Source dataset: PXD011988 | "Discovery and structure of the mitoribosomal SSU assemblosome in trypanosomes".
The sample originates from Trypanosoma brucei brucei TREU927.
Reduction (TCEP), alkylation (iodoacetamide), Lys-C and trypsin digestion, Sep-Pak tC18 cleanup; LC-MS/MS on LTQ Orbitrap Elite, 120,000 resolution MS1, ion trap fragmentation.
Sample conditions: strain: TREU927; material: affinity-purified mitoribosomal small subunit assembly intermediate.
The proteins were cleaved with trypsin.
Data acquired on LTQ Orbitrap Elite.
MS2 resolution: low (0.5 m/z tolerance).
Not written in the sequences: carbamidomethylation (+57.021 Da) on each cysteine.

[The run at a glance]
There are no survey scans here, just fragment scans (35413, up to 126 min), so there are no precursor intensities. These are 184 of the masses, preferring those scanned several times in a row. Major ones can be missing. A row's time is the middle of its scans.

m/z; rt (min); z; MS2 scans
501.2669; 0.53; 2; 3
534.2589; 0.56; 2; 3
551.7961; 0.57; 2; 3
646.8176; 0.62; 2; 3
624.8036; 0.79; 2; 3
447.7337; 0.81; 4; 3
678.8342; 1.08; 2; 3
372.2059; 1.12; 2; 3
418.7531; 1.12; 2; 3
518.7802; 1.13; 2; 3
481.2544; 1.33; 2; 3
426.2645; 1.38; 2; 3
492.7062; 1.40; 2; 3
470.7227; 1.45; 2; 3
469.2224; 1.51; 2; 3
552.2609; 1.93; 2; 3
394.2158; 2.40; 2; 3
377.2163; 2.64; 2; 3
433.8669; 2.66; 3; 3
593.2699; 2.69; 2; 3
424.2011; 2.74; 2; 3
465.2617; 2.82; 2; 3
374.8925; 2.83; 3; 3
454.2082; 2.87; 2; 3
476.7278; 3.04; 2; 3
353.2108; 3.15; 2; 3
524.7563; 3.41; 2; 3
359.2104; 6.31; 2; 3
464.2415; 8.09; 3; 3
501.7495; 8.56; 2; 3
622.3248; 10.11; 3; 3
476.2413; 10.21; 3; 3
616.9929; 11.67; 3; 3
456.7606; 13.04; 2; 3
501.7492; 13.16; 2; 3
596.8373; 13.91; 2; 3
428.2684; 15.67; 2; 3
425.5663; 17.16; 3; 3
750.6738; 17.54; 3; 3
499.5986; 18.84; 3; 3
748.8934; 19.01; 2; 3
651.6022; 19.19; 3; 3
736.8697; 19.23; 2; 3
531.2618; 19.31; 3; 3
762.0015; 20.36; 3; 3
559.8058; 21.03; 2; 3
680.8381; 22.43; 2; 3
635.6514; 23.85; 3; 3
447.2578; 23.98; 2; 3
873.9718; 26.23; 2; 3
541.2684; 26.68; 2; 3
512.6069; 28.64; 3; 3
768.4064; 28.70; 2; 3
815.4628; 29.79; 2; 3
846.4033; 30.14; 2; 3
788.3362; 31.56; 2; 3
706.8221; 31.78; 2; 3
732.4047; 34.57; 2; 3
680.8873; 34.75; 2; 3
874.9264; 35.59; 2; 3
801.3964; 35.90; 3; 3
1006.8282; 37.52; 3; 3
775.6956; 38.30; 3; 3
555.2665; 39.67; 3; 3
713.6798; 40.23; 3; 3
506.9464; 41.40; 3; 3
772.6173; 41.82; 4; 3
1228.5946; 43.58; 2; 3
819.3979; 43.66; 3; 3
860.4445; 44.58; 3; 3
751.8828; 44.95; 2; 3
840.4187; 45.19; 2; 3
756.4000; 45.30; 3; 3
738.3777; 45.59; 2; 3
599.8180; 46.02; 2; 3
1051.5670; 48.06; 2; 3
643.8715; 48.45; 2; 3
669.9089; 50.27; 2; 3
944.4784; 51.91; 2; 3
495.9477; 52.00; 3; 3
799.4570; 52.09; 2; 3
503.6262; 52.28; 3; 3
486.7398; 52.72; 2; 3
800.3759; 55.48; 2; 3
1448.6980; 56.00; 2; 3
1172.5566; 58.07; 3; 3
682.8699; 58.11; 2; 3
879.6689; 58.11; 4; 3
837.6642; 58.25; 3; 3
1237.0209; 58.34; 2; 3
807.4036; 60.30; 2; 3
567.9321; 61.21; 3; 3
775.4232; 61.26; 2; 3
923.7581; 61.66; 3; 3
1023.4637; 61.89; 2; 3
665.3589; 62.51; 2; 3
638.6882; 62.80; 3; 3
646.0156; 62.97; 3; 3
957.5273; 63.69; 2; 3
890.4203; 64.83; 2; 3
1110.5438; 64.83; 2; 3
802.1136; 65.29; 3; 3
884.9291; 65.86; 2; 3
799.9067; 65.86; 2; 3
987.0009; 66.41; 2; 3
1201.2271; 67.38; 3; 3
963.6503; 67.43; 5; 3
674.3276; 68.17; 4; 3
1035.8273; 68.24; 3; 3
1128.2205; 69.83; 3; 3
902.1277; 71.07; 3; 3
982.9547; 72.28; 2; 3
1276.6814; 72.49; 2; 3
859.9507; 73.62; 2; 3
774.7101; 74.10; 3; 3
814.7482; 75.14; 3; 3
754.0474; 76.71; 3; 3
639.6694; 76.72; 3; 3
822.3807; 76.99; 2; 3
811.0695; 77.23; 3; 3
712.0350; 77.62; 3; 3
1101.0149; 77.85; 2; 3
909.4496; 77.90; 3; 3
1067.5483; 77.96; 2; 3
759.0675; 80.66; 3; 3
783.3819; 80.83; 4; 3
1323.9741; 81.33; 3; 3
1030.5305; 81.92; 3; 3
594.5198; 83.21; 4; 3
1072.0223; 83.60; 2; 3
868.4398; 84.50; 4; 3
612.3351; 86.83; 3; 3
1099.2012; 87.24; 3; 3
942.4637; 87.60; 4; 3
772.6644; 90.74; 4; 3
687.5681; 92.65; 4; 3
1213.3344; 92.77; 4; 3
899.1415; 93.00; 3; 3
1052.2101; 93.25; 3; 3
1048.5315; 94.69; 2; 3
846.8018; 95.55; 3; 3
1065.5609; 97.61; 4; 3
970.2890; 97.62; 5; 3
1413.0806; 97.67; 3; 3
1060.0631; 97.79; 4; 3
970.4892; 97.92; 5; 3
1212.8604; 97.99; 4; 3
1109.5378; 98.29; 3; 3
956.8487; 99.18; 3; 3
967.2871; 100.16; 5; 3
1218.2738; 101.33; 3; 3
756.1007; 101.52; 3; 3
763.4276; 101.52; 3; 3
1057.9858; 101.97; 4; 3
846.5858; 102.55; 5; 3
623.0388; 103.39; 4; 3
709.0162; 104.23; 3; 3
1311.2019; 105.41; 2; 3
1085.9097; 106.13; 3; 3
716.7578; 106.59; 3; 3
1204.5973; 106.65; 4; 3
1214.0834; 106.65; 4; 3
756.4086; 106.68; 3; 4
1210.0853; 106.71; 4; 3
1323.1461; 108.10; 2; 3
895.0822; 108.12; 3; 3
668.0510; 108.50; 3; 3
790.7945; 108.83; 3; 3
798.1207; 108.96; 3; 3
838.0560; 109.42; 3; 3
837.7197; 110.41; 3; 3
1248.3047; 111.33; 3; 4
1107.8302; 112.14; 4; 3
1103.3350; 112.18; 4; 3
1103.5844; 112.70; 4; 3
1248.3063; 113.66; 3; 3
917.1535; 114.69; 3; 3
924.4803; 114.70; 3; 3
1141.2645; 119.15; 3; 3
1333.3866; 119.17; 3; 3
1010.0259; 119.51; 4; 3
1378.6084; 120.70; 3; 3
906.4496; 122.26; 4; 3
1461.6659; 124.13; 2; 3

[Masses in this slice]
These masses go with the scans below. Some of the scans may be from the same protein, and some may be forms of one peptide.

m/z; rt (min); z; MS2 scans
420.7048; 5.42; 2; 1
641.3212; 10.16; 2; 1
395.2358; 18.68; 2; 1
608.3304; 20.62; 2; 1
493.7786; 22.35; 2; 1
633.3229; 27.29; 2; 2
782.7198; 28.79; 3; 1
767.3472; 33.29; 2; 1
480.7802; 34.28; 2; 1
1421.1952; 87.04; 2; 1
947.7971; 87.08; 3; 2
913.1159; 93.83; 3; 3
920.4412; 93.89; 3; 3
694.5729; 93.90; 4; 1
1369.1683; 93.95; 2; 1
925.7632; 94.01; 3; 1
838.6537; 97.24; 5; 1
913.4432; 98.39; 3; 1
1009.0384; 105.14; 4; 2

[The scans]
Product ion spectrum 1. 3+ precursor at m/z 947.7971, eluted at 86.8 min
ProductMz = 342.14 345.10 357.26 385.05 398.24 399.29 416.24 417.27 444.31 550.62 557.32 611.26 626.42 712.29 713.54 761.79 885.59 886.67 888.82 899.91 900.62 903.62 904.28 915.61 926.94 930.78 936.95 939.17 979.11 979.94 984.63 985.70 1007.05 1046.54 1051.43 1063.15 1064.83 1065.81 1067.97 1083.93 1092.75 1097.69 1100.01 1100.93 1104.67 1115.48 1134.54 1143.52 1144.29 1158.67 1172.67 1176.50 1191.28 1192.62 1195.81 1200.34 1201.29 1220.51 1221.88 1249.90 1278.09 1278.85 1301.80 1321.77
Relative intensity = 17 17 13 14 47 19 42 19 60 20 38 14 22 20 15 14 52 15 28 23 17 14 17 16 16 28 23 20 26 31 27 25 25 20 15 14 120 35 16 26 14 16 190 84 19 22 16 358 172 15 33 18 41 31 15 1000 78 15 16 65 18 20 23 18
Potential peptides:
1) DGDGVLSADDVLYVTTHVVTANFYNR	0.99
Protein: Mitochondrial RNA binding complex 1 subunit domain-containing protein (Tb07.29K4.480, Q57VS6)
Identified fragments: y7 (885.59), y8 (984.63), y15^2 (899.91), y19^2 (1100.01), y20^2 (1143.52), b5 (444.31), b6 (557.32), b19^2 (979.11), b7-H2O (626.42), y7+i (886.67)

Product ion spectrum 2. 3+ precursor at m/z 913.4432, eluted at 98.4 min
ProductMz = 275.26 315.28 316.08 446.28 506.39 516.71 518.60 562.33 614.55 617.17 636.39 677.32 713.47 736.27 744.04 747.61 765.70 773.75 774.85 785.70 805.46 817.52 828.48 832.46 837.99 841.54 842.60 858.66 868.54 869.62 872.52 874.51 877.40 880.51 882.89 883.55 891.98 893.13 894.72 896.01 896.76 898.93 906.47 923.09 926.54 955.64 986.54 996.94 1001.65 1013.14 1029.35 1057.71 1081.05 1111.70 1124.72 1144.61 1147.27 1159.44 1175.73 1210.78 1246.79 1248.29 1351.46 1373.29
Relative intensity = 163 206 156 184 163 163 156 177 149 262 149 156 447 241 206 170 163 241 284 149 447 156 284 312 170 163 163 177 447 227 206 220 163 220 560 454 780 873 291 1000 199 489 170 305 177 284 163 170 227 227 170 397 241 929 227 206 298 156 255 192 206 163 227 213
Potential peptides:
1) AQN[Deamidated]ALSASAEILTQEGMEEFVEELK	0.25
2) AQ[Deamidated]NALSASAEILTQEGMEEFVEELK	0.10
Same sequence; the site is what is uncertain.
Protein: Mitochondrial RNA binding complex 1 subunit domain-containing protein (Tb07.29K4.480, Q57VS6), if the peptide is right
Identified fragments, taking the likeliest candidate: y5 (617.17), y7 (893.13), y14^2 (841.54), b8 (744.04), b13^2 (636.39), b17^2 (858.66), b18^2 (923.09), b22^2 (1175.73), y14-H2O^2 (832.46), a11 (1029.35)

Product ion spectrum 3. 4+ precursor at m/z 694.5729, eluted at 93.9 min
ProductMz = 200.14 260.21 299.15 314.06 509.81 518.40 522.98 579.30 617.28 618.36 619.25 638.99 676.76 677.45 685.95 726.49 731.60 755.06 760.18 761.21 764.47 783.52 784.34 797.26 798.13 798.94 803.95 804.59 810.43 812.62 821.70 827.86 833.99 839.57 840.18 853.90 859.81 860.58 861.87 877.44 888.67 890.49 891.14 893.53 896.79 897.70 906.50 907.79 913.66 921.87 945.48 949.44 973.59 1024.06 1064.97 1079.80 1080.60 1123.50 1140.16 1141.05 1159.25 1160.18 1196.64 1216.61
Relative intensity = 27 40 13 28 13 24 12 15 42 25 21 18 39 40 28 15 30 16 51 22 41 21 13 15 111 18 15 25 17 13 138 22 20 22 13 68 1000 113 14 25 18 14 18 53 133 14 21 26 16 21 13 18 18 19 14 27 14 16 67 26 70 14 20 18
Potential peptides:
1) AQNALSASAEILTQEGMEEFVEELK + a calcium ion in place of two protons (+37.947 Da) (site open)	0.40
Protein: Mitochondrial RNA binding complex 1 subunit domain-containing protein (Tb07.29K4.480, Q57VS6), if the peptide is right
Identified fragments: y2 (260.21), y4 (518.40), y5 (617.28), y6 (764.47), y7 (893.53), b2 (200.14), b3 (314.06)

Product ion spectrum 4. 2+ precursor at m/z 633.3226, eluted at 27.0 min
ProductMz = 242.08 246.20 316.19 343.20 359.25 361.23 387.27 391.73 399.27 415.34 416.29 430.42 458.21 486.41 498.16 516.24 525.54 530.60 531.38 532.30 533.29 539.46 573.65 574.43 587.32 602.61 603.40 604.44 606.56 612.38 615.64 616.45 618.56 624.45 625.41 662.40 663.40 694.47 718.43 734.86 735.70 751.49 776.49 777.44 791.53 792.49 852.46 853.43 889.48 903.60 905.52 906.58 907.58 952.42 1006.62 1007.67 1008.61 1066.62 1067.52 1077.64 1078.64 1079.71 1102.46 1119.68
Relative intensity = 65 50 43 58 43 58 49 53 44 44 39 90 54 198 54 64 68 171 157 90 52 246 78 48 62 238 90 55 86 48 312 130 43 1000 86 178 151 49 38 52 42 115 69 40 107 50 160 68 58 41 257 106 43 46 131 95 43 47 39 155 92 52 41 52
Potential peptides:
1) TSATNEMTALVK	0.99
Protein: Mitochondrial RNA binding complex 1 subunit domain-containing protein (Tb07.29K4.480, Q57VS6)
Identified fragments: y2 (246.20), y3 (359.25), y4 (430.42), y5 (531.38), y6 (662.40), y7 (791.53), y8 (905.52), y9 (1006.62), y10 (1077.64), y10^2 (539.46), b4 (361.23), b11 (1119.68), b3-H2O (242.08), b4-H2O (343.20), b5-NH3 (458.21), b6-NH3 (587.32), b7-NH3 (718.43), b9-H2O (889.48), prec-H2O^2 (624.45), y7+i (792.49), y8+i (906.58), y9+i (1007.67), y10+i (1078.64)

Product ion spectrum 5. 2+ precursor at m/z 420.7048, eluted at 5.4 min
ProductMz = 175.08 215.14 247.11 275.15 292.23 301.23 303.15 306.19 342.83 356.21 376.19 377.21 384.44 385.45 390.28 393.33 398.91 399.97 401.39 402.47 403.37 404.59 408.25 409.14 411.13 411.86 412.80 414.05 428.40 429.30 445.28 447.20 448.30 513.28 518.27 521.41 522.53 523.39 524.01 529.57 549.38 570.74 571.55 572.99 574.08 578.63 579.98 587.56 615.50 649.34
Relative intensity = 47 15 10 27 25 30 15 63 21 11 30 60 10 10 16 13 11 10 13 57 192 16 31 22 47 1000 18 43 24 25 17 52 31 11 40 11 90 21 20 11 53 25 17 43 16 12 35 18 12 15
Potential peptides:
1) QYTAAMR	0.99
Protein: Mitochondrial RNA binding complex 1 subunit domain-containing protein (Tb07.29K4.480, Q57VS6)
Identified fragments: y1 (175.08), y2 (306.19), y3 (377.21), y5 (549.38), b2 (292.23), b3-NH3 (376.19), b4-NH3 (447.20), b5-NH3 (518.27), prec-H2O^2 (411.86)

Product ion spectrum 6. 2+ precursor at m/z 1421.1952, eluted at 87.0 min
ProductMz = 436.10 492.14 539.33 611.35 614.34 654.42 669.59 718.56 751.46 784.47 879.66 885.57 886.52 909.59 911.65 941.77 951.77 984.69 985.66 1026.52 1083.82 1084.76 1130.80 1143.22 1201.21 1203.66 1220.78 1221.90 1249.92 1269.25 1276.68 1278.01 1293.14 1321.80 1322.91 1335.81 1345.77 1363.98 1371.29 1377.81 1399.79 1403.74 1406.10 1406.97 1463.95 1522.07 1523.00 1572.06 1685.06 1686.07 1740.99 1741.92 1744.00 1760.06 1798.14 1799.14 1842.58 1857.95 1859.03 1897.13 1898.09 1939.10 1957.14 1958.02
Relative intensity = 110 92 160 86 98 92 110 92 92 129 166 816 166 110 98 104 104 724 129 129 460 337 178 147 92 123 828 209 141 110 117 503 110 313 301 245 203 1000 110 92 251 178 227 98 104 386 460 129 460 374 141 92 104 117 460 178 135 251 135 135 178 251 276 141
The same neutral mass as scan 1, at another charge and at about the same time. Shared peaks include scan 1's y7, y8 and y20^2.
Potential peptides:
1) DGDGVLSADDVLYVTTHVVTANFYNR	0.90
Protein: Mitochondrial RNA binding complex 1 subunit domain-containing protein (Tb07.29K4.480, Q57VS6)
Identified fragments: y6 (784.47), y7 (885.57), y8 (984.69), y9 (1083.82), y10 (1220.78), y11 (1321.80), y13 (1522.07), y14 (1685.06), y15 (1798.14), y16 (1897.13), y20^2 (1143.22), y23^2 (1278.01), y25^2 (1363.98), b18 (1857.95), b19 (1957.14), y10-NH3 (1203.66), b6-H2O (539.33), b11-H2O (1026.52), b17-H2O (1740.99), b19-H2O (1939.10), y7+i (886.52), y8+i (985.66), y9+i (1084.76), y10+i (1221.90), y11+i (1322.91), y14+i (1686.07), b17-H2O+i (1741.92), y15+i (1799.14), b18+i (1859.03), y16+i (1898.09), b19+i (1958.02)

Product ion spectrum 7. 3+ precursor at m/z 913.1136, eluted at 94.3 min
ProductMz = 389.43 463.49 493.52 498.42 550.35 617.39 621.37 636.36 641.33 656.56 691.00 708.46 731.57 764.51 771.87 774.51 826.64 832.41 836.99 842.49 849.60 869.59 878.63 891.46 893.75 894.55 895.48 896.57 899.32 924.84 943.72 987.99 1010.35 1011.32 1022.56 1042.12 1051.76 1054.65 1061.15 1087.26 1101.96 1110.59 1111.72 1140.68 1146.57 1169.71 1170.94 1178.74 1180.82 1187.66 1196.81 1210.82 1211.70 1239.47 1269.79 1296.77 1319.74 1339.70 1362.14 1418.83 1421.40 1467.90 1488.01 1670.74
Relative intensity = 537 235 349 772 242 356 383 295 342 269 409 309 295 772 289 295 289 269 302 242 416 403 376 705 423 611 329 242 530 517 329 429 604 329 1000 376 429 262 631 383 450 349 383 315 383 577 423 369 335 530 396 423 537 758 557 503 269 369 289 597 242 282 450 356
Potential peptides:
1) AQNALSASAEILTQEGMEEFVEELK	0.99
Protein: Mitochondrial RNA binding complex 1 subunit domain-containing protein (Tb07.29K4.480, Q57VS6)
Identified fragments: y3 (389.43), y5 (617.39), y6 (764.51), y7 (893.75), y8 (1022.56), y10 (1210.82), y11 (1339.70), y12 (1467.90), y23^2 (1269.79), b5 (498.42), b7 (656.56), b10 (943.72), b12 (1169.71), b20^2 (1061.15), b21^2 (1110.59), y14-H2O^2 (832.41)

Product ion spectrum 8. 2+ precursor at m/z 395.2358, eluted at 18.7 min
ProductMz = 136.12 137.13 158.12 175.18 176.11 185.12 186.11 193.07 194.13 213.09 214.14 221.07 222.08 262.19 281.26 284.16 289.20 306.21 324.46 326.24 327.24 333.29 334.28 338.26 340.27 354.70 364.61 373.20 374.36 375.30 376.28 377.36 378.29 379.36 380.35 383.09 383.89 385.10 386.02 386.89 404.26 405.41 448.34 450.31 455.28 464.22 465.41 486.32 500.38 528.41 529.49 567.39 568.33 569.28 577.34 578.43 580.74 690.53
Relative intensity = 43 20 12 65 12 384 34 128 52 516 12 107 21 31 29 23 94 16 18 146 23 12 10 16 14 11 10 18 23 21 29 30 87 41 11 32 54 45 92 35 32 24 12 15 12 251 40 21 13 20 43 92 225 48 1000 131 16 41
Potential peptides:
1) VLLAMSR	0.75
Protein: Mitochondrial RNA binding complex 1 subunit domain-containing protein (Tb07.29K4.480, Q57VS6), if the peptide is right
Identified fragments: y1 (175.18), y2 (262.19), y4 (464.22), y5 (577.34), y5^2 (289.20), y6 (690.53), b2 (213.09), b3 (326.24), a2 (185.12), prec-H2O^2 (386.02), y4+i (465.41), y5+i (578.43)

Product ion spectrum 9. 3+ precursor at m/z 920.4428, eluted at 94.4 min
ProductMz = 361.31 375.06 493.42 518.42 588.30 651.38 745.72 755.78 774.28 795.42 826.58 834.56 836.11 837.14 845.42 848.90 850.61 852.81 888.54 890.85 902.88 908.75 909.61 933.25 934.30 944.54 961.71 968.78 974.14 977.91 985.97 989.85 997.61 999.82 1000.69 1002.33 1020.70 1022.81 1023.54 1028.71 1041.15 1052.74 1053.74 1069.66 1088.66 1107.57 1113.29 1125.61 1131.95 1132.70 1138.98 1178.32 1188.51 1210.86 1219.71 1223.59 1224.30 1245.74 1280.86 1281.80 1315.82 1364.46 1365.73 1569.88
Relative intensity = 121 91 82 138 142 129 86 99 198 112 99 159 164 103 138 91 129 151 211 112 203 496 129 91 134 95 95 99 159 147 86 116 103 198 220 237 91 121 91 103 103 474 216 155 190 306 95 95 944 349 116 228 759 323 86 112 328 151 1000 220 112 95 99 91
Potential peptides:
1) AQNALSASAEILTQEGMEEFVEELK with a sodium ion in place of a proton (+21.982 Da); the site is not settled	0.75
Protein: Mitochondrial RNA binding complex 1 subunit domain-containing protein (Tb07.29K4.480, Q57VS6), if the peptide is right
Identified fragments: y4 (518.42), y10 (1210.86), y12^2 (745.72), y14^2 (852.81), y15^2 (908.75), y18^2 (1052.74), y20^2 (1131.95), y21^2 (1188.51), y22^2 (1223.59), y23^2 (1280.86), b18^2 (934.30)

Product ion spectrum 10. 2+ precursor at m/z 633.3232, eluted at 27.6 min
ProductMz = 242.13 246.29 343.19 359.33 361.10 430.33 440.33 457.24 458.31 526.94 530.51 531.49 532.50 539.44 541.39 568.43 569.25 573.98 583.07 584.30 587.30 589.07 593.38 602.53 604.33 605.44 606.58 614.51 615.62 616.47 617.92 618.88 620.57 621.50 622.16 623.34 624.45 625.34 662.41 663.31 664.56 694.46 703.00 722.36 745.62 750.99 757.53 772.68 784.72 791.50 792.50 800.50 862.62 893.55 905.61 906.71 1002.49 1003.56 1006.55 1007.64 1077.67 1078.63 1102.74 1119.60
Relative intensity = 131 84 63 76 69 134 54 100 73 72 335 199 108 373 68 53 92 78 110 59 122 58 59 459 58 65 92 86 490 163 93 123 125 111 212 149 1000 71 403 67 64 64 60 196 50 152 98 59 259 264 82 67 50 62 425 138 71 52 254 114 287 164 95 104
The same precursor as scan 4. The peaks in common include that scan's y3, y4, y6, y7, y8, y9, y10 and y10^2.
Potential peptides:
1) TSATNEMTALVK	0.99
Protein: Mitochondrial RNA binding complex 1 subunit domain-containing protein (Tb07.29K4.480, Q57VS6)
Identified fragments: y2 (246.29), y3 (359.33), y4 (430.33), y6 (662.41), y7 (791.50), y8 (905.61), y9 (1006.55), y10 (1077.67), y10^2 (539.44), y11^2 (583.07), b4 (361.10), b6 (604.33), b11 (1119.60), y10-H2O^2 (530.51), b3-H2O (242.13), b4-H2O (343.19), b5-H2O (457.24), b6-NH3 (587.30), b10-H2O (1002.49), prec-H2O^2 (624.45), y6+i (663.31), y7+i (792.50), y8+i (906.71), y9+i (1007.64), y10+i (1078.63)

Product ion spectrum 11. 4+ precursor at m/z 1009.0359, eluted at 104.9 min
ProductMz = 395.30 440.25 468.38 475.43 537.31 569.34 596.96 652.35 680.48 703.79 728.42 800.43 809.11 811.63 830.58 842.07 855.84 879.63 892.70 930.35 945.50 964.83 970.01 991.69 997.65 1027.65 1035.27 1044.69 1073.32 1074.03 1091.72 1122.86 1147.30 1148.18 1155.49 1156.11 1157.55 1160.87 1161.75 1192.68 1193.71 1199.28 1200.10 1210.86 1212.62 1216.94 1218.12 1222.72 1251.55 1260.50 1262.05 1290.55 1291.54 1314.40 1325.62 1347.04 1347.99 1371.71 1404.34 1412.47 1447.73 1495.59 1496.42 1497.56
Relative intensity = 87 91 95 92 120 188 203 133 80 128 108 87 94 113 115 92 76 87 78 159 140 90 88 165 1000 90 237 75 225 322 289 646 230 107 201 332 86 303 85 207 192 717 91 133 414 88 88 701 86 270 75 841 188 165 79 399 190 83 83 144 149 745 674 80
Potential peptides:
1) VGVLANDFDLPSLLGVLQCYTVHDLTPFHLEPLAIR	0.99
Protein: Mitochondrial RNA binding complex 1 subunit domain-containing protein (Tb07.29K4.480, Q57VS6)
Identified fragments: y5 (569.34), y7 (811.63), y10 (1192.68), y10^2 (596.96), y15^2 (879.63), y18^2 (1091.72), y19^2 (1155.49), y20^2 (1212.62), y21^2 (1262.05), y22^2 (1290.55), y23^2 (1347.04), y26^2 (1495.59), y27^3 (1035.27), y30^3 (1160.87), y32^3 (1222.72), b5 (440.25), b10 (1044.69), b24^2 (1314.40), y6-H2O (680.48), b6-NH3 (537.31), b7-NH3 (652.35), b19-H2O^2 or y26^3 (997.65), y10+i (1193.71)

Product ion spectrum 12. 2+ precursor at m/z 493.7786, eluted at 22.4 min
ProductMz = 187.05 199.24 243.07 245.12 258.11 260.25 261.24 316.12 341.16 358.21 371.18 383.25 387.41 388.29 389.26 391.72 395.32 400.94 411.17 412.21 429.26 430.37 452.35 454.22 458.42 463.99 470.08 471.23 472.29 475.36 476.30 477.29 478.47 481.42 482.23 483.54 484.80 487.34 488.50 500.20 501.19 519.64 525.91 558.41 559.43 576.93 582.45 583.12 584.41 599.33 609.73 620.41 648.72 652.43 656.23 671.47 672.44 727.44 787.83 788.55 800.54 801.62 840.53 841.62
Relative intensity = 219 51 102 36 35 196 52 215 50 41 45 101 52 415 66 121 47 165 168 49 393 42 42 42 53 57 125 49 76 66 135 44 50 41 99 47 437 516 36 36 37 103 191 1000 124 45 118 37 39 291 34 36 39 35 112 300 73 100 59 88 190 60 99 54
Potential peptides:
1) ADELAVQLK	0.99
Protein: Mitochondrial RNA binding complex 1 subunit domain-containing protein (Tb07.29K4.480, Q57VS6)
Identified fragments: y2 (260.25), y3 (388.29), y4 (487.34), y5 (558.41), y6 (671.47), y7 (800.54), y7^2 (400.94), b2 (187.05), b3 (316.12), b4 (429.26), b5 (500.20), b6 (599.33), b7 (727.44), b8 (840.53), b4-H2O (411.17), b5-H2O (482.23), a5 (472.29), prec-H2O^2 (484.80), y3+i (389.26), b4-H2O+i (412.21), b4+i (430.37), y4+i (488.50), y5+i (559.43), y6+i (672.44), y7+i (801.62), b8+i (841.62)

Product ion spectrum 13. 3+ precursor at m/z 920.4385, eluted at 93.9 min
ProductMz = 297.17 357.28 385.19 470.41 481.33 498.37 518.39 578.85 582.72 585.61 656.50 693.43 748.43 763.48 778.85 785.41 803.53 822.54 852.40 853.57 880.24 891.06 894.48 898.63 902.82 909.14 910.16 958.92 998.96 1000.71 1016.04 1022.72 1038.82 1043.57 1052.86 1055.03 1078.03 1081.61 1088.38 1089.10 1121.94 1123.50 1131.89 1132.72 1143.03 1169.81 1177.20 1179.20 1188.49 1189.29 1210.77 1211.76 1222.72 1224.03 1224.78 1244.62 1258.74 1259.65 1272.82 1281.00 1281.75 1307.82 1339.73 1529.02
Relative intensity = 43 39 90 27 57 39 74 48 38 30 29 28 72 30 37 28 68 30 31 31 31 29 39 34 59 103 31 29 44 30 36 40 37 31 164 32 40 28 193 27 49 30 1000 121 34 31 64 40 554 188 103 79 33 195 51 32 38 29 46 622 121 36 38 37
Compared with scan 7, this peptide measures about 21.97 Da heavier. Recurring here: that scan's b5, b7, b12, y8 and y10. Shifted by that mass, divided by the ion's charge: that scan's y23^2 to 1281.00.
Potential peptides:
1) AQNALSASAEILTQEGMEEFVEELK, carrying a sodium ion in place of a proton (+21.982 Da) at an undetermined site	0.90
Protein: Mitochondrial RNA binding complex 1 subunit domain-containing protein (Tb07.29K4.480, Q57VS6)
Identified fragments: y4 (518.39), y8 (1022.72), y10 (1210.77), y14^2 (852.40), y15^2 (909.14), y18^2 (1052.86), y19^2 (1088.38), y20^2 (1131.89), y21^2 (1188.49), y22^2 (1224.03), y23^2 (1281.00), b4 (385.19), b5 (498.37), b7 (656.50), b12 (1169.81), b3-NH3 (297.17), b5-NH3 (481.33), y10+i (1211.76)

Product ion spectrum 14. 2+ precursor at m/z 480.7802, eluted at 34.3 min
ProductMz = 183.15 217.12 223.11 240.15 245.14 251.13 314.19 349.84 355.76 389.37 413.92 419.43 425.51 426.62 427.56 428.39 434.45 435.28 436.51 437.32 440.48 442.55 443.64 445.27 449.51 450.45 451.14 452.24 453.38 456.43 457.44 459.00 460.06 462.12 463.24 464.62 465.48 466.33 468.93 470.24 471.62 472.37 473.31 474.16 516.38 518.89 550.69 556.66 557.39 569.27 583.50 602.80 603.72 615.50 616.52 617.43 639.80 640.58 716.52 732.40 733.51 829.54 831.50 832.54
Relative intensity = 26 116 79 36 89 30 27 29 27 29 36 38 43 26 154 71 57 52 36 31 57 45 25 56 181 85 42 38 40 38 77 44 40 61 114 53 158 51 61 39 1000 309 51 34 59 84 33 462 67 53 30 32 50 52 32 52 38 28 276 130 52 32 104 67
Potential peptides:
1) MLTVEVLR	0.45
Protein: Mitochondrial RNA binding complex 1 subunit domain-containing protein (Tb07.29K4.480, Q57VS6), if the peptide is right
Identified fragments: y4 (516.38), y5 (615.50), y6 (716.52), y7 (829.54), b2 (245.14), b4 (445.27), a2 (217.12), prec-H2O^2 (471.62)

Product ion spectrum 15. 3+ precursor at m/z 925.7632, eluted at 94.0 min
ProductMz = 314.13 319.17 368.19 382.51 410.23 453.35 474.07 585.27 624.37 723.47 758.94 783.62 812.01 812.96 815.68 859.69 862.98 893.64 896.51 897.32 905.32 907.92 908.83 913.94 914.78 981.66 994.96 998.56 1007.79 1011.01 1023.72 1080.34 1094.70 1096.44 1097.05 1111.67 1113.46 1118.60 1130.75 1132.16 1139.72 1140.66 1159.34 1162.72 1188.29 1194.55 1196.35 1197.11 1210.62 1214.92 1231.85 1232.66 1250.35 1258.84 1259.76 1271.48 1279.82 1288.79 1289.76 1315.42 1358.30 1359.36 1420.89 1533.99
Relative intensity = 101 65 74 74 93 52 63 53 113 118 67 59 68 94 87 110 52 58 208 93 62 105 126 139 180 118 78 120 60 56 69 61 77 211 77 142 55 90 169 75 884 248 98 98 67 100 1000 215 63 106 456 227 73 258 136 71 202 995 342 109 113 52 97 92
Potential peptides:
1) AQNALSASAEILTQEGMEEFVEELK and a potassium ion in place of a proton (+37.956 Da), position not fixed by the fragments	0.40
Protein: Mitochondrial RNA binding complex 1 subunit domain-containing protein (Tb07.29K4.480, Q57VS6), if the peptide is right
Identified fragments: y7 (893.64), y10 (1210.62), y16^2 (981.66), y19^2 (1096.44), y20^2 (1139.72), y21^2 (1196.35), y22^2 (1231.85), y23^2 (1288.79), b3 (314.13), b6 (585.27), b11 (1094.70), b15^2 (783.62), b16^2 (812.01), b23^2 (1258.84), b24^2 (1315.42), y20-H2O^2 (1130.75), y23-H2O^2 (1279.82), b4-NH3 (368.19)

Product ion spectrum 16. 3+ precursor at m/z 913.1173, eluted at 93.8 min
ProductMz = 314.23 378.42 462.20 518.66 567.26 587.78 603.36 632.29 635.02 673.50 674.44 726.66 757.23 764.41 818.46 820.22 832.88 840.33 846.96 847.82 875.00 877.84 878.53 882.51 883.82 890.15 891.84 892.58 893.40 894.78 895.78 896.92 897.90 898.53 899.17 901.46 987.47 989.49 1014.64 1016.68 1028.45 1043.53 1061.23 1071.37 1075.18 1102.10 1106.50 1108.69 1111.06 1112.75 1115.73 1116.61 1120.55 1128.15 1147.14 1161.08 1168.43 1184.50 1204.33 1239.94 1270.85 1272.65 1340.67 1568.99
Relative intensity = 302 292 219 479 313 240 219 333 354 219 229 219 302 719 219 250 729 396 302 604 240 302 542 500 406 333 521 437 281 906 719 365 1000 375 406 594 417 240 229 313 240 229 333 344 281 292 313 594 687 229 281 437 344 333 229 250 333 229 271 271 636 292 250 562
Relative to scan 13, the neutral mass is about 21.96 Da lighter. Recurring here: scan 13's y4. Shifted by that mass, divided by the ion's charge: that scan's y15^2 to 897.90, y20^2 to 1120.55.
Potential peptides:
1) AQNALSASAEILTQEGMEEFVEELK	0.90
Protein: Mitochondrial RNA binding complex 1 subunit domain-containing protein (Tb07.29K4.480, Q57VS6)
Identified fragments: y4 (518.66), y13 (1568.99), y15^2 (897.90), y20^2 (1120.55), b3 (314.23), b13 (1270.85), b19^2 (987.47), b20^2 (1061.23), b23^2 (1239.94), y6 or b15^2 (764.41)

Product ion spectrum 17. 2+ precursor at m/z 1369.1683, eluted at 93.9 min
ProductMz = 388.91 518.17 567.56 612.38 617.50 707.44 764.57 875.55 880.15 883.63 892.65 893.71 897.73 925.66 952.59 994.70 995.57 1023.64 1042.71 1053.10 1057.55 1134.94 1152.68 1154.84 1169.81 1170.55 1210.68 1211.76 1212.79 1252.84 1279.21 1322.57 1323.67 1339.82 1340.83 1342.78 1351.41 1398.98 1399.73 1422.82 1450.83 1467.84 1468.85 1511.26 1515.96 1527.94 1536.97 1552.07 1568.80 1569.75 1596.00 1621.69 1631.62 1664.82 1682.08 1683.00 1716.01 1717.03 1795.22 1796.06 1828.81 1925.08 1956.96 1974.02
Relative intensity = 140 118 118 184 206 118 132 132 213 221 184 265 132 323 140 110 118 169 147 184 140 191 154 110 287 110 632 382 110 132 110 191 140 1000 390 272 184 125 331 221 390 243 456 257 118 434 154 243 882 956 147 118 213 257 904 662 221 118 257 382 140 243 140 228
Same neutral mass as scan 7, at another charge and at about the same time. Shared peaks include that scan's b12, y5, y6, y7, y10, y11 and y12.
Potential peptides:
1) AQNALSASAEILTQEGMEEFVEELK	0.99
Protein: Mitochondrial RNA binding complex 1 subunit domain-containing protein (Tb07.29K4.480, Q57VS6)
Identified fragments: y5 (617.50), y6 (764.57), y7 (893.71), y10 (1210.68), y11 (1339.82), y12 (1467.84), y13 (1568.80), y14 (1682.08), y15 (1795.22), b12 (1169.81), b14 (1398.98), b15 (1527.94), b17 (1716.01), b19 (1974.02), y7-H2O (875.55), y12-NH3 (1450.83), b6-H2O (567.56), b10-H2O (925.66), b12-NH3 (1152.68), b13-H2O (1252.84), b19-NH3 (1956.96), y10+i (1211.76), y11+i (1340.83), y13+i (1569.75), y14+i (1683.00), b17+i (1717.03)

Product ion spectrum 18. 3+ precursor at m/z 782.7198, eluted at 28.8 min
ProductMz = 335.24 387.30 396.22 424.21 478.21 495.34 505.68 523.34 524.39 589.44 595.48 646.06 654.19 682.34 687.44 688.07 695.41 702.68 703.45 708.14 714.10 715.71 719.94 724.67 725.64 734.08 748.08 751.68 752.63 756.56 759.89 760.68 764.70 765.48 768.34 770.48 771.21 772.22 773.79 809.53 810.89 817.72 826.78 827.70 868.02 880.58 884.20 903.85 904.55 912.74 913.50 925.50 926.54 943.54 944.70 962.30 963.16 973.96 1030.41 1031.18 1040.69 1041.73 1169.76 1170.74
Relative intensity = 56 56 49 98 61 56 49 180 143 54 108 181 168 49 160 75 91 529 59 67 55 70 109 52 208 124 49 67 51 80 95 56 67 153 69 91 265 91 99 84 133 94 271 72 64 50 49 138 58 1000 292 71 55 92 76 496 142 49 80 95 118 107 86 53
Potential peptides:
1) ATNHVGDFTPHECATLAHVLR	0.99
Protein: Mitochondrial RNA binding complex 1 subunit domain-containing protein (Tb07.29K4.480, Q57VS6)
Identified fragments: y3 (387.30), y4 (524.39), y5 (595.48), y7 (809.53), y8 (880.58), y9 (1040.69), y10 (1169.76), y12^2 (702.68), y14^2 (826.78), y15^2 (884.20), y16^2 (912.74), y17^2 (962.30), b4 (424.21), b5 (523.34), b7 (695.41), b9 (943.54), b11^2 (589.44), b13^2 (734.08), y14-H2O^2 (817.72), b9-H2O (925.50), b15-H2O^2 (810.89), a5 (495.34), y18^3 or b19^3 (687.44), y19^3 or b13-NH3^2 (725.64), y10+i (1170.74)

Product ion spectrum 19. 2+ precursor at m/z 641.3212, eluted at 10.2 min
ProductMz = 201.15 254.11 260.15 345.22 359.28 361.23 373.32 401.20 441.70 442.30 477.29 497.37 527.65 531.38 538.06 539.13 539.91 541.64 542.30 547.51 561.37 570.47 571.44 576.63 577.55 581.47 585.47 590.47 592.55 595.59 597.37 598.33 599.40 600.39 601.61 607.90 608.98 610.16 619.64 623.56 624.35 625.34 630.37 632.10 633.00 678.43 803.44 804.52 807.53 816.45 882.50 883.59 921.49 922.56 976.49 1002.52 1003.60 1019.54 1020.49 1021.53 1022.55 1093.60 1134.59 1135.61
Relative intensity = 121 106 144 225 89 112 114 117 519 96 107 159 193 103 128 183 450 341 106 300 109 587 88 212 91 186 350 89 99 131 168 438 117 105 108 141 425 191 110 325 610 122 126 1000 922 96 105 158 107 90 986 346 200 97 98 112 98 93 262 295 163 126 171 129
Against scan 10, the neutral mass is about 16.00 Da heavier. Shared peaks include scan 10's b4 and y3. Shifted by that mass, divided by the ion's charge: that scan's y6 to 678.43, y7 to 807.53, y8 to 921.49, y10 to 1093.60, y10^2 to 547.51.
Potential peptides:
1) TSATNEM[Oxidation]TALVK	0.99
Protein: Mitochondrial RNA binding complex 1 subunit domain-containing protein (Tb07.29K4.480, Q57VS6)
Identified fragments: y3 (359.28), y5 (531.38), y6 (678.43), y7 (807.53), y8 (921.49), y10 (1093.60), y10^2 (547.51), b3 (260.15), b4 (361.23), prec-H2O^2 (632.10), y8+i (922.56)

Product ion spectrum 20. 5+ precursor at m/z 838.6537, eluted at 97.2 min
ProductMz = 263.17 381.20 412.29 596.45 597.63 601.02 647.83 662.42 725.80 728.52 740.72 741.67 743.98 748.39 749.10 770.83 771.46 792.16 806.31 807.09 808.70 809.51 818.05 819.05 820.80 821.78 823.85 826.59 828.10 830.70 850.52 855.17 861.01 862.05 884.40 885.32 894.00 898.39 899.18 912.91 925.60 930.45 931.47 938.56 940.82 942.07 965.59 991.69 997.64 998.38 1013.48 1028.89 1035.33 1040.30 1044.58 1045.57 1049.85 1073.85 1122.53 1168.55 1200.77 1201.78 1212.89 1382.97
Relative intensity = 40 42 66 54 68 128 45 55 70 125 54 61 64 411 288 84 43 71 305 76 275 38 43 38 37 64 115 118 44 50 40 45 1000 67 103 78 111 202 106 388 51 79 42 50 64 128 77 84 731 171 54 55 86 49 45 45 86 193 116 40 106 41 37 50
Potential peptides:
1) RVGVLANDFDLPSLLGVLQCYTVHDLTPFHLEPLAIR	0.30
Protein: Mitochondrial RNA binding complex 1 subunit domain-containing protein (Tb07.29K4.480, Q57VS6), if the peptide is right
Identified fragments: y19^3 (770.83), y20^3 (808.70), y23^3 (898.39), y26^3 (997.64), y27^3 (1035.33), y29^3 (1122.53), b4 (412.29), b5^2 (263.17), b6 (596.45), b11 (1200.77), b11^2 (601.02), b15^2 (806.31), b18^2 (940.82), b17^2 or b24-H2O^3 (884.40), b11+i (1201.78)

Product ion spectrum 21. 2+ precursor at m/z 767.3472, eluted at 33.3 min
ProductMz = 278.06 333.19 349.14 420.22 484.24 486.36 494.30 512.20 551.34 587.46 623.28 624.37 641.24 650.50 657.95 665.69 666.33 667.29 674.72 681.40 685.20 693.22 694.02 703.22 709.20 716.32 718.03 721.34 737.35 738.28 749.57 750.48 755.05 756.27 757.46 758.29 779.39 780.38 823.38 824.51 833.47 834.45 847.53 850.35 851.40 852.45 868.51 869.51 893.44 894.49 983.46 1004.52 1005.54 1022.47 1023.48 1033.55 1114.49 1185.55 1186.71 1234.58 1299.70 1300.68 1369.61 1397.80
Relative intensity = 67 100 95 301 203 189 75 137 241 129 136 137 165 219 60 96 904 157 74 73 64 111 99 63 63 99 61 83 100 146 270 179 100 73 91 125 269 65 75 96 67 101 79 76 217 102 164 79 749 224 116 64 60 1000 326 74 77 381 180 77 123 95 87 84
Potential peptides:
1) FSNYENIDMSSVK	0.99
Protein: Mitochondrial RNA binding complex 1 subunit domain-containing protein (Tb07.29K4.480, Q57VS6)
Identified fragments: y3 (333.19), y4 (420.22), y5 (551.34), y6 (666.33), y7 (779.39), y8 (893.44), y9 (1022.47), y10 (1185.55), y11 (1299.70), y11^2 (650.50), b3 (349.14), b4 (512.20), b5 (641.24), b7 (868.51), b8 (983.46), b9 (1114.49), y9-H2O (1004.52), b4-H2O (494.30), b5-H2O (623.28), b5-NH3 (624.37), b6-H2O (737.35), b6-NH3 (738.28), b7-H2O (850.35), b7-NH3 (851.40), a4 (484.24), b12-H2O or y12-NH3 (1369.61), prec-H2O^2 (758.29), y6+i (667.29), y7+i (780.38), b7-NH3+i (852.45), b7+i (869.51), y8+i (894.49), y9+i (1023.48), y10+i (1186.71), y11+i (1300.68)

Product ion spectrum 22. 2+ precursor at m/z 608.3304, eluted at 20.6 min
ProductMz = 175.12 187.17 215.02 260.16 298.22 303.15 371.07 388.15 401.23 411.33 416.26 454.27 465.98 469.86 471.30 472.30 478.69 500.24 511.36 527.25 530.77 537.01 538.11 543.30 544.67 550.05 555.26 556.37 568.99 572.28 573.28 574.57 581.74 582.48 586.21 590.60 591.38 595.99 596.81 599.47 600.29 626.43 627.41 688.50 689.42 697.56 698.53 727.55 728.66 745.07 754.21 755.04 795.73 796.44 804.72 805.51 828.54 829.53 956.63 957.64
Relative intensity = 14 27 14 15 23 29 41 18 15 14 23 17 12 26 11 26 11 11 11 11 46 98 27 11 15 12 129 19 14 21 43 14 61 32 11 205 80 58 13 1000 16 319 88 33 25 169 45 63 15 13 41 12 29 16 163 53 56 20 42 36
Potential peptides:
1) QMQTTPLLQR	0.99
Protein: Mitochondrial RNA binding complex 1 subunit domain-containing protein (Tb07.29K4.480, Q57VS6)
Identified fragments: y2 (303.15), y3 (416.26), y5 (626.43), y6 (727.55), y7 (828.54), y8 (956.63), y8-H2O^2 (469.86), b3-NH3 (371.07), b4-NH3 (472.30), b5-H2O (572.28), b5-NH3 (573.28), prec-H2O^2 (599.47), y5+i (627.41), y6+i (728.66), y7+i (829.53)

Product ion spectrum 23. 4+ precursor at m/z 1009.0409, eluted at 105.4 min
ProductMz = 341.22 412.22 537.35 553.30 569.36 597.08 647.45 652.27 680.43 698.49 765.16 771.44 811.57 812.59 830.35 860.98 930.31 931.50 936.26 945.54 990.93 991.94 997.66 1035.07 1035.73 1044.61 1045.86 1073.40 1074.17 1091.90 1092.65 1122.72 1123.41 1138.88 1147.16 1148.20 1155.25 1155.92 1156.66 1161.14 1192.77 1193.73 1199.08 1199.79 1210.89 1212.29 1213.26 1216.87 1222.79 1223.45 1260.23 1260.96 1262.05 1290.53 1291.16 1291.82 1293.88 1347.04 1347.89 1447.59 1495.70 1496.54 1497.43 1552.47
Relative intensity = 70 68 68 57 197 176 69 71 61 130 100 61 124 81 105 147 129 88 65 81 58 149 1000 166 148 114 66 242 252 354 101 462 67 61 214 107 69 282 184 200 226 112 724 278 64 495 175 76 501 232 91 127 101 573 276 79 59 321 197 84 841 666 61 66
Same precursor as scan 11. Shared peaks include scan 11's y10^2, y18^2, y20^2, y22^2, y23^2, y26^2, y27^3 and y32^3.
Potential peptides:
1) VGVLANDFDLPSLLGVLQCYTVHDLTPFHLEPLAIR	0.99
Protein: Mitochondrial RNA binding complex 1 subunit domain-containing protein (Tb07.29K4.480, Q57VS6)
Identified fragments: y5 (569.36), y6 (698.49), y7 (811.57), y10 (1192.77), y10^2 (597.08), y11 (1293.88), y11^2 (647.45), y18^2 (1091.90), y20^2 (1212.29), y22^2 (1290.53), y23^2 (1347.04), y26^2 (1495.70), y27^3 (1035.07), y28^3 (1073.40), y29^3 (1122.72), y31^3 (1199.08), y32^3 (1222.79), y33^3 (1260.23), b10 (1044.61), b21^2 (1138.88), y6-H2O (680.43), b6-NH3 (537.35), b7-NH3 (652.27), a5 (412.22), b19-H2O^2 or y26^3 (997.66), y19^2 or b31^3 (1155.92), y7+i (812.59), y10+i (1193.73)

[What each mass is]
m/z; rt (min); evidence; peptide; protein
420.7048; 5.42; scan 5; QYTAAMR; Tb07.29K4.480
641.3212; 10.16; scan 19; TSATNEM[Oxidation]TALVK; Tb07.29K4.480
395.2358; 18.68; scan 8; VLLAMSR (uncertain); Tb07.29K4.480, if the peptide is right
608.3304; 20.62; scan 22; QMQTTPLLQR; Tb07.29K4.480
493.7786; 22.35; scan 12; ADELAVQLK; Tb07.29K4.480
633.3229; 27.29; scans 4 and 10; TSATNEMTALVK; Tb07.29K4.480
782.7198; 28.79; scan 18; ATNHVGDFTPHECATLAHVLR; Tb07.29K4.480
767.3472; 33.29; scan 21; FSNYENIDMSSVK; Tb07.29K4.480
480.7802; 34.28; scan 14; MLTVEVLR (only a guess); Tb07.29K4.480, if the peptide is right
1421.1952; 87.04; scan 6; DGDGVLSADDVLYVTTHVVTANFYNR; Tb07.29K4.480
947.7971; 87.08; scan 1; DGDGVLSADDVLYVTTHVVTANFYNR; Tb07.29K4.480
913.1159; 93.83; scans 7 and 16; AQNALSASAEILTQEGMEEFVEELK; Tb07.29K4.480
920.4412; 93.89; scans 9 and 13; AQNALSASAEILTQEGMEEFVEELK, carrying a sodium ion in place of a proton (+21.982 Da) at an undetermined site; Tb07.29K4.480
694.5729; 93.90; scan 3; AQNALSASAEILTQEGMEEFVEELK with a calcium ion in place of two protons (+37.947 Da) (unlocalised) (only a guess); Tb07.29K4.480, if the peptide is right
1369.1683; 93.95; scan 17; AQNALSASAEILTQEGMEEFVEELK; Tb07.29K4.480
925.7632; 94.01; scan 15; AQNALSASAEILTQEGMEEFVEELK with a potassium ion in place of a proton (+37.956 Da) (unlocalised) (only a guess); Tb07.29K4.480, if the peptide is right
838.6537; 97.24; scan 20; RVGVLANDFDLPSLLGVLQCYTVHDLTPFHLEPLAIR (only a guess); Tb07.29K4.480, if the peptide is right
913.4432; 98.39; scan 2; AQN[Deamidated]ALSASAEILTQEGMEEFVEELK (only a guess); Tb07.29K4.480, if the peptide is right
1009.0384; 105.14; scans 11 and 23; VGVLANDFDLPSLLGVLQCYTVHDLTPFHLEPLAIR; Tb07.29K4.480

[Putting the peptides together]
- Scans 1, 4, 5, 6, 7, 10, 11, 12, 13, 16, 17, 18, 19, 21, 22 and 23: 9 peptides of Mitochondrial RNA binding complex 1 subunit domain-containing protein (Tb07.29K4.480, Q57VS6). These scans cover residues 133-188, 214-220, 230-255, 268-280 and 312-368 of its 543 residues. Scans 2, 3, 8, 9, 14, 15 and 20 may belong here too.